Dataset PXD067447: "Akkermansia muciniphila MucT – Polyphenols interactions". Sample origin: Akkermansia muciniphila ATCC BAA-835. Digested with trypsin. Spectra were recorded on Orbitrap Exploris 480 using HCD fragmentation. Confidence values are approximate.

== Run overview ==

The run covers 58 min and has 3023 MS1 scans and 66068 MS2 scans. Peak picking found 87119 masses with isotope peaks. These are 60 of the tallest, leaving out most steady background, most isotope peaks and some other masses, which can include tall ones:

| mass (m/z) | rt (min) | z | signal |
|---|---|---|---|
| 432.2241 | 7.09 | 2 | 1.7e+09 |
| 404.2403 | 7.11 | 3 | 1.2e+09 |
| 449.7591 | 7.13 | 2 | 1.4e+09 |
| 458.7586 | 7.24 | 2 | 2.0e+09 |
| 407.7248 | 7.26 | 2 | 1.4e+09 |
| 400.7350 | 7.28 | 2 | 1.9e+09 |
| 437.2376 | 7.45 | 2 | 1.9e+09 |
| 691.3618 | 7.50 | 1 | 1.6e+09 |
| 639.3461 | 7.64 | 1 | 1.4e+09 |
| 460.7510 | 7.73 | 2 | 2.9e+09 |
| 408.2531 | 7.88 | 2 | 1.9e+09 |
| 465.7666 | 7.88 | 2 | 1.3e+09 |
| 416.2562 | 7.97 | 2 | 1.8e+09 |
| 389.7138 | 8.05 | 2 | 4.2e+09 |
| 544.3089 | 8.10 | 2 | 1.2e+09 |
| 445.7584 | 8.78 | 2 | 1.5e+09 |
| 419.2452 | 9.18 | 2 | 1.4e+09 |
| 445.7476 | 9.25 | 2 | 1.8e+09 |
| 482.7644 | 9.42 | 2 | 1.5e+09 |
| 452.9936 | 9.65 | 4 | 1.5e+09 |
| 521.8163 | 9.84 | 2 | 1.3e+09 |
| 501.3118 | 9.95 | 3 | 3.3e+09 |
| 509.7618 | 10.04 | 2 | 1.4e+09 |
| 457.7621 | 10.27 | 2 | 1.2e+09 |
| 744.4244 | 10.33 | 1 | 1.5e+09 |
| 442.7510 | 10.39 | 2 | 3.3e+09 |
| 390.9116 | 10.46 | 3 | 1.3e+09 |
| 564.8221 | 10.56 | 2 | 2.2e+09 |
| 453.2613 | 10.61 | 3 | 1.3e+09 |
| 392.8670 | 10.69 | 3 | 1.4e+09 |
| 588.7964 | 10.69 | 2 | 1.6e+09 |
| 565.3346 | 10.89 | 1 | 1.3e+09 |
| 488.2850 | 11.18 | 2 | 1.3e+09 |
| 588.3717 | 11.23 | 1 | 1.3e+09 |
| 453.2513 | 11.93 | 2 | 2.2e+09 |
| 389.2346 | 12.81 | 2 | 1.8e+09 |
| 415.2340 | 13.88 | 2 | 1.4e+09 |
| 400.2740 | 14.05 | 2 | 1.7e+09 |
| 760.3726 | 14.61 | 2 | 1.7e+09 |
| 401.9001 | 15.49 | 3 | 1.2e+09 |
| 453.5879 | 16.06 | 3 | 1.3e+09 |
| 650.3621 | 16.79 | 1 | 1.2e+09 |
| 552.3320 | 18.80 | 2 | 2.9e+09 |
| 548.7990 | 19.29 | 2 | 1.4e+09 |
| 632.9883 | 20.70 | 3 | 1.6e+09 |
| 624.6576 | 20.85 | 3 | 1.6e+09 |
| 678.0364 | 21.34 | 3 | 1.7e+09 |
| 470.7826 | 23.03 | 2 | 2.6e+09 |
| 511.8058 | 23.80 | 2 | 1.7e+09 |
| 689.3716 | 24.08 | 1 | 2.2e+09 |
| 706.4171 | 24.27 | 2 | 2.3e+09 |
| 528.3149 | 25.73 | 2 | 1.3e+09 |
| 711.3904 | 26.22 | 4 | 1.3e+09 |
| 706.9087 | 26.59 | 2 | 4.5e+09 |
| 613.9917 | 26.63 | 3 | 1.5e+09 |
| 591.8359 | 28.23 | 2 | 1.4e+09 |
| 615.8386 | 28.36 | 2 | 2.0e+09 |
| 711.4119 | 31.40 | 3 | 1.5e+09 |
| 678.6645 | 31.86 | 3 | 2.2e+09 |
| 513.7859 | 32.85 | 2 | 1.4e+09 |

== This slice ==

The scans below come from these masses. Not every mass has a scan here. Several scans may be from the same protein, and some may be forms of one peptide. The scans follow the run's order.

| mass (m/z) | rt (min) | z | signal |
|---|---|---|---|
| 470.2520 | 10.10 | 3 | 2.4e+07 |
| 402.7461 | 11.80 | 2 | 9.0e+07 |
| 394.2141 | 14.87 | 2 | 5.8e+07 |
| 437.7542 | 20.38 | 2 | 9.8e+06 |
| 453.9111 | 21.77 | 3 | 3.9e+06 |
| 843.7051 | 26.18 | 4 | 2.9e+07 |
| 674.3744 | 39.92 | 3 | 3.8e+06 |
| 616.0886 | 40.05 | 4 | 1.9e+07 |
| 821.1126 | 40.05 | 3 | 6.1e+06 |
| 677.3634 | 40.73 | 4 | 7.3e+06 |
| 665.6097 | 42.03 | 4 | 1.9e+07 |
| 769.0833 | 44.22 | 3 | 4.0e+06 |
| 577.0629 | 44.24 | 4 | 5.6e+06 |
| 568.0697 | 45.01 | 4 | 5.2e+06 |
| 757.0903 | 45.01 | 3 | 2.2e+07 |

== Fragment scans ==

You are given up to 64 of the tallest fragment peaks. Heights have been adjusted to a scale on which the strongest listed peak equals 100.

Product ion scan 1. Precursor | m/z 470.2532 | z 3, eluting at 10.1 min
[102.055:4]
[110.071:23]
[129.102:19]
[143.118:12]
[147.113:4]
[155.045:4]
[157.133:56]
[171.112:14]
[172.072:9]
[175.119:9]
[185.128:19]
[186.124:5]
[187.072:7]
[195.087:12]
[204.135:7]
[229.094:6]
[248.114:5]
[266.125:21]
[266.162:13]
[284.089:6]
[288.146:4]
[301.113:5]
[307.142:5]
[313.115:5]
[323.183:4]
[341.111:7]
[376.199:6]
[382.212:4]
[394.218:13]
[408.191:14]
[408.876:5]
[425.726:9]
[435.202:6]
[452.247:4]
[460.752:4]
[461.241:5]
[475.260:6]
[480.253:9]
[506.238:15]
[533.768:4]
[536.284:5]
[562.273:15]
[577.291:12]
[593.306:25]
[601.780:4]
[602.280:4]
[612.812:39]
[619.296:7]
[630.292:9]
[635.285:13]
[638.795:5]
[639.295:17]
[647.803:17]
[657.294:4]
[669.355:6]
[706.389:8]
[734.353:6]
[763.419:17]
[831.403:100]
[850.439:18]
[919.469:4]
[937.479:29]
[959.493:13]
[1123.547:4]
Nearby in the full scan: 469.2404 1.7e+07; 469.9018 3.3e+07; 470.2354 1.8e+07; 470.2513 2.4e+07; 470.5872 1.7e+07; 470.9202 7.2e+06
Putative IDs: {"ALAGHKPVEAMER": "confident, 99%"}
Protein: Transcription termination factor Rho (rho, B2UQ10)
Fragment annotation:
- 175.119: y1+
- 435.202: y3+
- 506.238: y4+
- 635.285: y5+
- 734.353: y6+
- 831.403: y7+
- 959.493: y8+
- 480.253: y8++
- 577.291: y10++
- 612.812: y11++
- 408.876: y11+++
- 669.355: y12++
- 185.128: b2+
- 157.133: a2+
- 195.087: internal-GH
- 266.125: internal-AGH
- 266.162: internal-HK
- 323.183: internal-GHK
- 394.218: internal-AGHK
- 657.294: internal-PVEAME
- 102.055: immonium E
- 110.071: immonium H
Another precursor seems to contribute: LGNGESSGLGKTCGK [z=3] - y1+ 147.113, b2+ 171.112, y2+ 204.135, y3+ 307.142, y4+ 408.191, y5+ 536.284, y6+ 593.306, y7+ 706.389, y10+ 937.479, y12+ 1123.547

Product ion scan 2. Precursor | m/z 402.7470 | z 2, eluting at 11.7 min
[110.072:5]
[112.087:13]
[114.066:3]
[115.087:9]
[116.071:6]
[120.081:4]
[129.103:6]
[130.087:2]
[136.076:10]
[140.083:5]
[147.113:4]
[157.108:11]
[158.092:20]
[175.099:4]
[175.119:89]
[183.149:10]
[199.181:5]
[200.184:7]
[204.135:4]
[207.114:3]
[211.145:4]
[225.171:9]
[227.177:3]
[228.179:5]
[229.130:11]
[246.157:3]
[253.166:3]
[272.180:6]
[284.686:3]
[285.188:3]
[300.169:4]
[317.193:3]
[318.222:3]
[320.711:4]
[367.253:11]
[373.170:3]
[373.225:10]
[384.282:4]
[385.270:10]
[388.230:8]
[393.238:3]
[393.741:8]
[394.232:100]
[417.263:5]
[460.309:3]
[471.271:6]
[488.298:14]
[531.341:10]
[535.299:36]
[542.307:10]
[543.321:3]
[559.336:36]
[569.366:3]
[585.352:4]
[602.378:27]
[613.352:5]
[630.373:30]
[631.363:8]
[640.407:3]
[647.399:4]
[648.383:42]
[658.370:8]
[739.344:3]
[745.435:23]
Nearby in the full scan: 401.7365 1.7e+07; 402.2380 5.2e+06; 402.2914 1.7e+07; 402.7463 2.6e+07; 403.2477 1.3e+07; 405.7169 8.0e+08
Putative IDs: {"RLFAAAR": "confident, 99%"}
Protein: Transcription termination factor Rho (rho, B2UQ10)
Fragment annotation:
- 175.119: y1+
- 246.157: y2+
- 317.193: y3+
- 388.230: y4+
- 535.299: y5+
- 648.383: y6+
- 417.263: b3+
- 488.298: b4+
- 559.336: b5+
- 630.373: b6+
- 157.108: y1-H2O+
- 158.092: y1-NH3+
- 229.130: y2-NH3+
- 300.169: y3-NH3+
- 253.166: b2-NH3+
- 471.271: b4-NH3+
- 542.307: b5-NH3+
- 531.341: a5+
- 602.378: a6+
- 393.741: precursor-H2O++
- 394.232: precursor-NH3++
- 112.087: immonium R-NH3
- 120.081: immonium F

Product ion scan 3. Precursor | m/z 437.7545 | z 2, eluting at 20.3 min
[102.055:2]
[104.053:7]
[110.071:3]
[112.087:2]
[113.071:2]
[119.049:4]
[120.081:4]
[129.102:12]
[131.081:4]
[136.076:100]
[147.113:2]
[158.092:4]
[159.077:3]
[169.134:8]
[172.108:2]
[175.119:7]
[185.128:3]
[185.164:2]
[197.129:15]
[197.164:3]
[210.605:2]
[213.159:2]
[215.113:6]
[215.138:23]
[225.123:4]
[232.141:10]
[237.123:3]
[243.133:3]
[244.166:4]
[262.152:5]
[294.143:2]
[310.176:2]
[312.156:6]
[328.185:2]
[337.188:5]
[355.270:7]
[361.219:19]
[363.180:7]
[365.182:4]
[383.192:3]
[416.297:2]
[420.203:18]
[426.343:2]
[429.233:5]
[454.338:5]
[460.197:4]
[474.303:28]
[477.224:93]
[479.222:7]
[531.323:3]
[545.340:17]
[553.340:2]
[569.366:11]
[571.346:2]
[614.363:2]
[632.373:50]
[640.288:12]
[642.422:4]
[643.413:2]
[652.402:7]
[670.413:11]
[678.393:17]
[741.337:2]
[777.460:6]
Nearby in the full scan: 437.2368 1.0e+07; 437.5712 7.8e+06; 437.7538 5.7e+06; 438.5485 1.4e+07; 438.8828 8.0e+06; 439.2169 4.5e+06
Putative IDs: {"ELSEKLR": "probable, 90%"}
Protein: alpha-L-fucosidase (Amuc_0146, B2ULU6)
Fragment annotation:
- 175.119: y1+
- 416.297: y3+
- 545.340: y4+
- 632.373: y5+
- 243.133: b2+
- 158.092: y1-NH3+
- 614.363: y5-H2O+
- 225.123: b2-H2O+
- 312.156: b3-H2O+
- 102.055: a1+
- 215.138: a2+
- 112.087: immonium R-NH3
Another precursor seems to contribute: KIIVDTYGGMGR [z=3] - y2+ 232.141, b3+ 355.270, y3+ 363.180, y4+ 420.203, b4+ 454.338, y5+ 477.224, b5+ 569.366, y6+ 640.288, b6+ 670.413, y7+ 741.337

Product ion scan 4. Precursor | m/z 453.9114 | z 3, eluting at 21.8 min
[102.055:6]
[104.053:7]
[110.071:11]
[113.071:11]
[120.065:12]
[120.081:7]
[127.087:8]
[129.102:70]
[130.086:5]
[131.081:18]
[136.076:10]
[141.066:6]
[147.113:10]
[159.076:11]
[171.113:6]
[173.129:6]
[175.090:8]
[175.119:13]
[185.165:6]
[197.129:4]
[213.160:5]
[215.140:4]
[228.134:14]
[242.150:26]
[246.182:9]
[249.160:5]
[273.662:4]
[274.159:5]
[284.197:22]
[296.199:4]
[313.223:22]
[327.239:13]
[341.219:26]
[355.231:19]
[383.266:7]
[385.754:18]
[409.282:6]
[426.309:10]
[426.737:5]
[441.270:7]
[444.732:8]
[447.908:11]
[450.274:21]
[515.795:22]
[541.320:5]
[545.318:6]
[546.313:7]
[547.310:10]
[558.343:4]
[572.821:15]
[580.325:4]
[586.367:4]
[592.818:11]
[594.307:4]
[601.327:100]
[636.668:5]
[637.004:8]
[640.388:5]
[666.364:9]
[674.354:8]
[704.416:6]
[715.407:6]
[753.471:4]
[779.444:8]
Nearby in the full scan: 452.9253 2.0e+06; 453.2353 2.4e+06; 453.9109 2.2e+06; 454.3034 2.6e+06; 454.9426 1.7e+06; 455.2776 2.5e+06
Putative IDs: {"GTGNMELVLNRR": "confident, 99%"}
Protein: Transcription termination factor Rho (rho, B2UQ10)
Fragment annotation:
- 175.119: y1+
- 558.343: y4+
- 385.754: y6++
- 450.274: y7++
- 515.795: y8++
- 572.821: y9++
- 601.327: y10++
- 159.076: b2+
- 541.320: y4-NH3+
- 640.388: y5-NH3+
- 753.471: y6-NH3+
- 441.270: y7-H2O++
- 592.818: y10-NH3++
- 141.066: b2-H2O+
- 131.081: a2+
- 447.908: precursor-H2O+++
- 102.055: immonium E
- 104.053: immonium M

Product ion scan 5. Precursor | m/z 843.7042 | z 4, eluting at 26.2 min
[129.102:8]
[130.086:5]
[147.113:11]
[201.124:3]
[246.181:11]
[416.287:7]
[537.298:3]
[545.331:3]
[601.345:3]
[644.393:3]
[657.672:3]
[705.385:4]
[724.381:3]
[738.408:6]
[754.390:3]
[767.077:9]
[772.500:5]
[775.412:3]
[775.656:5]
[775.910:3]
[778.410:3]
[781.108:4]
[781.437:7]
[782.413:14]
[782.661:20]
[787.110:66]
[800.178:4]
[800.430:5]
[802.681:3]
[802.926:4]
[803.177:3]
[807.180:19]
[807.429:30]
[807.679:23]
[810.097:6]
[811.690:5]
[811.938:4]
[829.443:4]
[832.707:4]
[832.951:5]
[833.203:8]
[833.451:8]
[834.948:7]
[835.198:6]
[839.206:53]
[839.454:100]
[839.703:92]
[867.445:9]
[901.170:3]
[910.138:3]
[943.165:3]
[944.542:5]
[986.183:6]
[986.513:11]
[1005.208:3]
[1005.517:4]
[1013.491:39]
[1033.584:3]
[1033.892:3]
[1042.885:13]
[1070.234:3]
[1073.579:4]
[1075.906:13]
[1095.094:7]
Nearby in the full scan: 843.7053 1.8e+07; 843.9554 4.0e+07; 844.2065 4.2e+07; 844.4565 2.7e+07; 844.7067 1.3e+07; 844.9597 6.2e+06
Putative IDs: {"AYEISNVARVLQLNLWQGDKEKSPVPNFR": "possible, 60%", "none of these": "possible, 40%"}
Protein: alpha-L-fucosidase (Amuc_0146, B2ULU6), if the peptide is right
Fragment annotation:
- 944.542: y8+
- 1073.579: y9+
- 537.298: y9++
- 601.345: y10++
- 767.077: b20+++
- 810.097: b21+++
- 986.513: b9-H2O+
- 839.206: precursor-H2O++++
- 839.454: precursor-NH3++++
- 839.703: precursor-NH3++++ M+1

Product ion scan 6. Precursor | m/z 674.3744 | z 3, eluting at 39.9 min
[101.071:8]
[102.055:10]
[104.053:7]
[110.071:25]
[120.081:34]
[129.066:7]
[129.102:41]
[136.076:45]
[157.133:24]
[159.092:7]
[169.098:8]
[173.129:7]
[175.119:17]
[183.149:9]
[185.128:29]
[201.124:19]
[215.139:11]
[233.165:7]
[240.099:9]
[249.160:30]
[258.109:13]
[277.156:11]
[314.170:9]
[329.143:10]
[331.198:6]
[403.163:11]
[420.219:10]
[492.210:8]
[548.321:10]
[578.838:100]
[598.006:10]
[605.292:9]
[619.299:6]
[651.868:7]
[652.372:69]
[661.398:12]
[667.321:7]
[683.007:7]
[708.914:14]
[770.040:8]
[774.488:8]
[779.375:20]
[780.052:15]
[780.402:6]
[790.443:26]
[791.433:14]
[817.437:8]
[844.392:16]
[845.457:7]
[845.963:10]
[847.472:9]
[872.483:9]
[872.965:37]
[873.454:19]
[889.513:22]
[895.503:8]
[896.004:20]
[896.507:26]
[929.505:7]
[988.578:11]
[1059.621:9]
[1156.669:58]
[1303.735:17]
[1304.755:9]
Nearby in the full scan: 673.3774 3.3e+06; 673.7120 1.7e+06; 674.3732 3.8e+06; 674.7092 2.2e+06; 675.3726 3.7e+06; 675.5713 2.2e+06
Putative IDs: {"IAEQYIFPAVDILKSGTR": "confident, 99%"}
Protein: Transcription termination factor Rho (rho, B2UQ10)
Fragment annotation:
- 175.119: y1+
- 420.219: y4+
- 548.321: y5+
- 661.398: y6+
- 331.198: y6++
- 774.488: y7+
- 889.513: y8+
- 988.578: y9+
- 1059.621: y10+
- 1156.669: y11+
- 578.838: y11++
- 1303.735: y12+
- 652.372: y12++
- 708.914: y13++
- 790.443: y14++
- 185.128: b2+
- 314.170: b3+
- 605.292: b5+
- 872.483: y8-NH3+
- 845.963: y15-NH3++
- 157.133: a2+
- 169.098: internal-PA
- 240.099: internal-EQ-H2O
- 249.160: internal-YI-CO
- 258.109: internal-EQ
- 277.156: internal-YI
- 329.143: internal-AEQ
- 492.210: internal-AEQY
- 101.071: immonium Q
- 102.055: immonium E
- 120.081: immonium F
- 136.076: immonium Y

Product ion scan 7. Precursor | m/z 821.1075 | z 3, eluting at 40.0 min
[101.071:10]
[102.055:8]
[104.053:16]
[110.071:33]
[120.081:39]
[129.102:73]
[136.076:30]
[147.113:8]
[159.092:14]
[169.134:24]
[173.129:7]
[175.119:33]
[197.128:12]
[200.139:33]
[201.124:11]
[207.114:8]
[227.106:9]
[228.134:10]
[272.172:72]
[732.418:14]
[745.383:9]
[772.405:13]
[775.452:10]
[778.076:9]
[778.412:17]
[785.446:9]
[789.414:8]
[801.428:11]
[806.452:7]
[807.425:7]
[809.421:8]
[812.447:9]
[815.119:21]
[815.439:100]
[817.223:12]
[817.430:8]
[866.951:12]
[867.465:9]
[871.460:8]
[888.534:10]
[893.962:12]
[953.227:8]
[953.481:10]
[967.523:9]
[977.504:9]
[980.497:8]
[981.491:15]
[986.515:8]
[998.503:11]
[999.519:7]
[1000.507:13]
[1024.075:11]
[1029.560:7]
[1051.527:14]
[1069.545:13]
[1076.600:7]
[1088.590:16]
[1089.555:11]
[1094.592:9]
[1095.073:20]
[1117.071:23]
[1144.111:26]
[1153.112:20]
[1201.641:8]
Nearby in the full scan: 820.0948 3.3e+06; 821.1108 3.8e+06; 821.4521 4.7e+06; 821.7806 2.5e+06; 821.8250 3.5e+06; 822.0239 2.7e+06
Putative IDs: {"REELIMPEAWLYKMNLIRR": "probable, 90%"}
Protein: Transcription termination factor Rho (rho, B2UQ10)
Fragment annotation:
- 175.119: y1+
- 732.418: y11++
- 967.523: y15++
- 1024.075: y16++
- 1088.590: y17++
- 1153.112: y18++
- 772.405: b6+
- 998.503: b8+
- 1069.545: b9+
- 1144.111: b18++
- 785.446: y6-NH3+
- 1076.600: y8-NH3+
- 980.497: b8-H2O+
- 1051.527: b9-H2O+
- 1000.507: b16-H2O++
- 815.119: precursor-H2O+++
- 815.439: precursor-NH3+++
- 102.055: immonium E
- 104.053: immonium M
- 136.076: immonium Y
- 159.092: immonium W

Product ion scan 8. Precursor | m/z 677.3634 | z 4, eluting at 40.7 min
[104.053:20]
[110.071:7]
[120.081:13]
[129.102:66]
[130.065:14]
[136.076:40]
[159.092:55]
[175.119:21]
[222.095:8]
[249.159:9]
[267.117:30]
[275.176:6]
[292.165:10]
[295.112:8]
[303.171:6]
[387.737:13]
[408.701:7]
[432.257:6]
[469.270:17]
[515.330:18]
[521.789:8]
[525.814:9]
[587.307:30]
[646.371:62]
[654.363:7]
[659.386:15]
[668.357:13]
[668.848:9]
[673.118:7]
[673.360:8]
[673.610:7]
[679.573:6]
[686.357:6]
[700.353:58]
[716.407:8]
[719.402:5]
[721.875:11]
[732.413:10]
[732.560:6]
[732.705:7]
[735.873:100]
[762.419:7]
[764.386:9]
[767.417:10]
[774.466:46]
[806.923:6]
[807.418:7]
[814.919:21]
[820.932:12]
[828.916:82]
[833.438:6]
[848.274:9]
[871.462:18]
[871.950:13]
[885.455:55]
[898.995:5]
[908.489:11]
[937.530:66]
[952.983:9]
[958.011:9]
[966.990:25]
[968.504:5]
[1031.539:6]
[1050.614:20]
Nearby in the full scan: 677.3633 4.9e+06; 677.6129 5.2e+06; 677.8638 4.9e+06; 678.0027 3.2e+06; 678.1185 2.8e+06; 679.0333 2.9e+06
Putative IDs: {"SGTRREELIMPEAWLYKMNLIR": "confident, 99%"}
Protein: Transcription termination factor Rho (rho, B2UQ10)
Fragment annotation:
- 175.119: y1+
- 515.330: y4+
- 646.371: y5+
- 774.466: y6+
- 387.737: y6++
- 937.530: y7+
- 469.270: y7++
- 1050.614: y8+
- 525.814: y8++
- 654.363: y10++
- 767.417: y12++
- 408.701: b7++
- 521.789: b9++
- 587.307: b10++
- 700.353: b12++
- 735.873: b13++
- 828.916: b14++
- 885.455: b15++
- 966.990: b16++
- 292.165: internal-YK
- 104.053: immonium M
- 136.076: immonium Y
- 159.092: immonium W

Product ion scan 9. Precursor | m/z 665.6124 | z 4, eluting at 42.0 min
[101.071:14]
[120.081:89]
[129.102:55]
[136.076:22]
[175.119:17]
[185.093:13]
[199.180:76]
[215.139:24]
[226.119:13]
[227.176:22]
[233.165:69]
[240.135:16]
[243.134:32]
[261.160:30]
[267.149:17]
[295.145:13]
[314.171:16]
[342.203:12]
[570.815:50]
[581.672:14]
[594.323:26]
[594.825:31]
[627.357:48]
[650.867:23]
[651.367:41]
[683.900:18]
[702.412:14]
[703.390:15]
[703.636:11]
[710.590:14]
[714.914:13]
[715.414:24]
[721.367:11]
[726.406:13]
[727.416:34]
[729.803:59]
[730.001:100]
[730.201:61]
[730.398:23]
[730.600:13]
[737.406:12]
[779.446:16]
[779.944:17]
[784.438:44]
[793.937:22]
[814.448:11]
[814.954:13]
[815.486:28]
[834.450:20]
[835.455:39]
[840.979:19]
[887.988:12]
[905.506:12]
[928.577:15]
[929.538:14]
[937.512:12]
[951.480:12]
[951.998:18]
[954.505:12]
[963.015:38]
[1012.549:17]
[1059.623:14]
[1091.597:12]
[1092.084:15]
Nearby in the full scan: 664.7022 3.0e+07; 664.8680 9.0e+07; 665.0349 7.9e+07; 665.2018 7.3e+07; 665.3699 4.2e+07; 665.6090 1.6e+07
Putative IDs: {"FLFFLNKYPSNTQMLLDLKQKA": "probable, 90%"}
Protein: Transcription termination factor Rho (rho, B2UQ10)
Fragment annotation:
- 702.412: y6+
- 815.486: y7+
- 928.577: y8+
- 1059.623: y9+
- 793.937: y14++
- 261.160: b2+
- 233.165: a2+
- 101.071: immonium Q
- 120.081: immonium F
- 136.076: immonium Y

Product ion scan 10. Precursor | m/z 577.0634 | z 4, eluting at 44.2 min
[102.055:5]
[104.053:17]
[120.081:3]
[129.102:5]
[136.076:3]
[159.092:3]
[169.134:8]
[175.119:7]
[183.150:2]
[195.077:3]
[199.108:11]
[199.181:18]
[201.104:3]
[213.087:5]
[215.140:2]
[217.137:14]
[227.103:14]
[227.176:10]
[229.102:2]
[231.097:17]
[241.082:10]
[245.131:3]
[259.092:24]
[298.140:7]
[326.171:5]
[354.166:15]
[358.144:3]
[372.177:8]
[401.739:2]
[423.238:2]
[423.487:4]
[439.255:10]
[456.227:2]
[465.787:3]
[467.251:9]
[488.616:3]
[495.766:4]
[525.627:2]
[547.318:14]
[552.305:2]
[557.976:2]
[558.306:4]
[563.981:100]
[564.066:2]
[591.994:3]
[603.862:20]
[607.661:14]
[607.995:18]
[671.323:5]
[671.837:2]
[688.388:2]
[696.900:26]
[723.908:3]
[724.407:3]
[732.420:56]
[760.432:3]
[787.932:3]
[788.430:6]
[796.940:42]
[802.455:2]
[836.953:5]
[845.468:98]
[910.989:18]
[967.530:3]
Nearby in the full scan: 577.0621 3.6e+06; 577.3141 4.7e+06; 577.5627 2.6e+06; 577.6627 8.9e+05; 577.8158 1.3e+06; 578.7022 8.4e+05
Against scan 7, the neutral mass is about 156.08 Da lighter. Recurring here: that scan's y1+, y11++ and y15++.
Putative IDs: {"EELIMPEAWLYKMNLIRR": "confident, 99%"}
Protein: Transcription termination factor Rho (rho, B2UQ10)
Fragment annotation:
- 175.119: y1+
- 401.739: y6++
- 465.787: y7++
- 547.318: y8++
- 603.862: y9++
- 696.900: y10++
- 732.420: y11++
- 488.616: y11+++
- 796.940: y12++
- 845.468: y13++
- 563.981: y13+++
- 910.989: y14++
- 607.661: y14+++
- 967.530: y15++
- 259.092: b2+
- 372.177: b3+
- 688.388: y10-NH3++
- 723.908: y11-NH3++
- 787.932: y12-H2O++
- 788.430: y12-NH3++
- 836.953: y13-NH3++
- 241.082: b2-H2O+
- 354.166: b3-H2O+
- 467.251: b4-H2O+
- 102.055: a1+
- 231.097: a2+
- 199.108: internal-PE-CO
- 199.181: internal-LI-CO
- 201.104: internal-MP-CO
- 217.137: internal-IM-CO
- 227.103: internal-PE
- 227.176: internal-LI
- 229.102: internal-MP
- 245.131: internal-IM
- 298.140: internal-PEA
- 358.144: internal-MPE
- 104.053: immonium M
- 136.076: immonium Y
- 159.092: immonium W
- 607.995: y14+++ M+1
- 724.407: y11-NH3++ M+1

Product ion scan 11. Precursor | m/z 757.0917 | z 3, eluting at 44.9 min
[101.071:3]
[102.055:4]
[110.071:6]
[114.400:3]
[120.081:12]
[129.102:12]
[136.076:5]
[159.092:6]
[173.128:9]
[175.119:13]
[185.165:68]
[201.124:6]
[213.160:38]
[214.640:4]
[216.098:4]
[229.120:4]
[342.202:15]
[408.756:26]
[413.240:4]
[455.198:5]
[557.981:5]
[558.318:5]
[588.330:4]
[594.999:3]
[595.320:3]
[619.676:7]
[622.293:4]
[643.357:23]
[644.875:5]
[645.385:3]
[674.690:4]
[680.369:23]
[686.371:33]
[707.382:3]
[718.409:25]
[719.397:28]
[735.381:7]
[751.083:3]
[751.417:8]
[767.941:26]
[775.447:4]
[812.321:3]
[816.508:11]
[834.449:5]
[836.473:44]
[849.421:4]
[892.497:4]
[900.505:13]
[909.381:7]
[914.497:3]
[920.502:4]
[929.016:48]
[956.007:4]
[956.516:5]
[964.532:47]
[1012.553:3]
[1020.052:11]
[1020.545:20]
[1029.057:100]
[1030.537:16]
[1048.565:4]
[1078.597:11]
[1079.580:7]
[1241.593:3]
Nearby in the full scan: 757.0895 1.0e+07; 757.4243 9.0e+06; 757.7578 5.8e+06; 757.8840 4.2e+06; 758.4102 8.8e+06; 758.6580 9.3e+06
Putative IDs: {"LVEAGQHVFLLMDSITRLAR": "confident, 99%"}
Protein: Transcription termination factor Rho (rho, B2UQ10)
Fragment annotation:
- 175.119: y1+
- 816.508: y7+
- 408.756: y7++
- 588.330: y10++
- 644.875: y11++
- 718.409: y12++
- 767.941: y13++
- 836.473: y14++
- 900.505: y15++
- 929.016: y16++
- 964.532: y17++
- 643.357: y17+++
- 1029.057: y18++
- 686.371: y18+++
- 1078.597: y19++
- 719.397: y19+++
- 213.160: b2+
- 342.202: b3+
- 413.240: b4+
- 735.381: b7+
- 834.449: b8+
- 956.007: b17++
- 1012.553: b18++
- 914.497: y8-NH3+
- 920.502: y16-NH3++
- 1020.052: y18-H2O++
- 1020.545: y18-NH3++
- 185.165: a2+
- 707.382: a7+
- 751.083: precursor-H2O+++
- 751.417: precursor-NH3+++
- 173.128: internal-SI-CO
- 201.124: internal-SI
- 229.120: internal-VE
- 101.071: immonium Q
- 102.055: immonium E
- 110.071: immonium H
- 120.081: immonium F
- 956.516: b17++ M+1

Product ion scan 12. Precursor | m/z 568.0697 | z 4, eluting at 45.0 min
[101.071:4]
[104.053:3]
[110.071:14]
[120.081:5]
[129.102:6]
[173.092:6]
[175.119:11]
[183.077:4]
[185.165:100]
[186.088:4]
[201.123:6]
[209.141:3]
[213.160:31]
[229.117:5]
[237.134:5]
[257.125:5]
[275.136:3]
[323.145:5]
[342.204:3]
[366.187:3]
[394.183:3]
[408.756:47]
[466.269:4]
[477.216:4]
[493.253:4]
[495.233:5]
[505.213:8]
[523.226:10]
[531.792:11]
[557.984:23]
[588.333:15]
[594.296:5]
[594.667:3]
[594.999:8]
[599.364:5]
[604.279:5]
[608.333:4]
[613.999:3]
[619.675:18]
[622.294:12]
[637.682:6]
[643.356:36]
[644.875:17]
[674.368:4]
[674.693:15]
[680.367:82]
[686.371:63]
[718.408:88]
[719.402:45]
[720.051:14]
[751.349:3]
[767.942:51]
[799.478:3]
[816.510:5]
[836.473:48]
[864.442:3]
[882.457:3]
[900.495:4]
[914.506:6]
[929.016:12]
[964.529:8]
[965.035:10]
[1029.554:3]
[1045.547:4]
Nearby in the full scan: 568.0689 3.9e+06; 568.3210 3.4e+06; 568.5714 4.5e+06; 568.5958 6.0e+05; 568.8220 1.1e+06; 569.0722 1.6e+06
Same neutral mass as scan 11, in a different charge state and at about the same time. Shared peaks include that scan's y12++, y13++, y14++, y15++, y16++, y17++, y17+++ and y18+++.
Putative IDs: {"LVEAGQHVFLLMDSITRLAR": "confident, 99%"}
Protein: Transcription termination factor Rho (rho, B2UQ10)
Fragment annotation:
- 175.119: y1+
- 816.510: y7+
- 408.756: y7++
- 466.269: y8++
- 531.792: y9++
- 588.333: y10++
- 644.875: y11++
- 718.408: y12++
- 767.942: y13++
- 836.473: y14++
- 557.984: y14+++
- 900.495: y15++
- 929.016: y16++
- 619.675: y16+++
- 964.529: y17++
- 643.356: y17+++
- 686.371: y18+++
- 213.160: b2+
- 342.204: b3+
- 637.682: b17+++
- 599.364: y5-NH3+
- 799.478: y7-NH3+
- 914.506: y8-NH3+
- 1045.547: y9-NH3+
- 185.165: a2+
- 186.088: internal-GQ
- 201.123: internal-SI
- 209.141: internal-HV-CO
- 229.117: internal-VE
- 237.134: internal-HV
- 257.125: internal-AGQ
- 323.145: internal-GQH
- 394.183: internal-AGQH
- 101.071: immonium Q
- 104.053: immonium M
- 110.071: immonium H
- 120.081: immonium F
- 965.035: y17++ M+1

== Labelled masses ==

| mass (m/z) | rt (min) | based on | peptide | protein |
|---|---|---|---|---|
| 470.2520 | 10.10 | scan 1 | ALAGHKPVEAMER | rho |
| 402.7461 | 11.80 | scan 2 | RLFAAAR | rho |
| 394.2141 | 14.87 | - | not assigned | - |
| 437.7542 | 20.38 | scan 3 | ELSEKLR | alpha-L-fucosidase (B2ULU6) |
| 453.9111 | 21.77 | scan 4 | GTGNMELVLNRR | rho |
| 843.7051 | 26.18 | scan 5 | AYEISNVARVLQLNLWQGDKEKSPVPNFR (uncertain) | alpha-L-fucosidase (B2ULU6), if the peptide is right |
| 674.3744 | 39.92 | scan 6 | IAEQYIFPAVDILKSGTR | rho |
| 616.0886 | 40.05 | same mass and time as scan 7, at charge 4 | REELIMPEAWLYKMNLIRR | rho |
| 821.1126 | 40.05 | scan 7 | REELIMPEAWLYKMNLIRR | rho |
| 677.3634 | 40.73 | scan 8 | SGTRREELIMPEAWLYKMNLIR | rho |
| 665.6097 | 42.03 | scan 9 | FLFFLNKYPSNTQMLLDLKQKA | rho |
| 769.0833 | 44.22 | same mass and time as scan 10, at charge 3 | EELIMPEAWLYKMNLIRR | rho |
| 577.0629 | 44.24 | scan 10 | EELIMPEAWLYKMNLIRR | rho |
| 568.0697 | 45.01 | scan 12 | LVEAGQHVFLLMDSITRLAR | rho |
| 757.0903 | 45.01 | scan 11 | LVEAGQHVFLLMDSITRLAR | rho |

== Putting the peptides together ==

- Scans 1, 2, 4, 6, 7, 8, 9, 10, 11 and 12: 9 peptides of Transcription termination factor Rho (rho, B2UQ10). These scans cover residues 492-511, 538-544 and 576-659 of its 659 residues.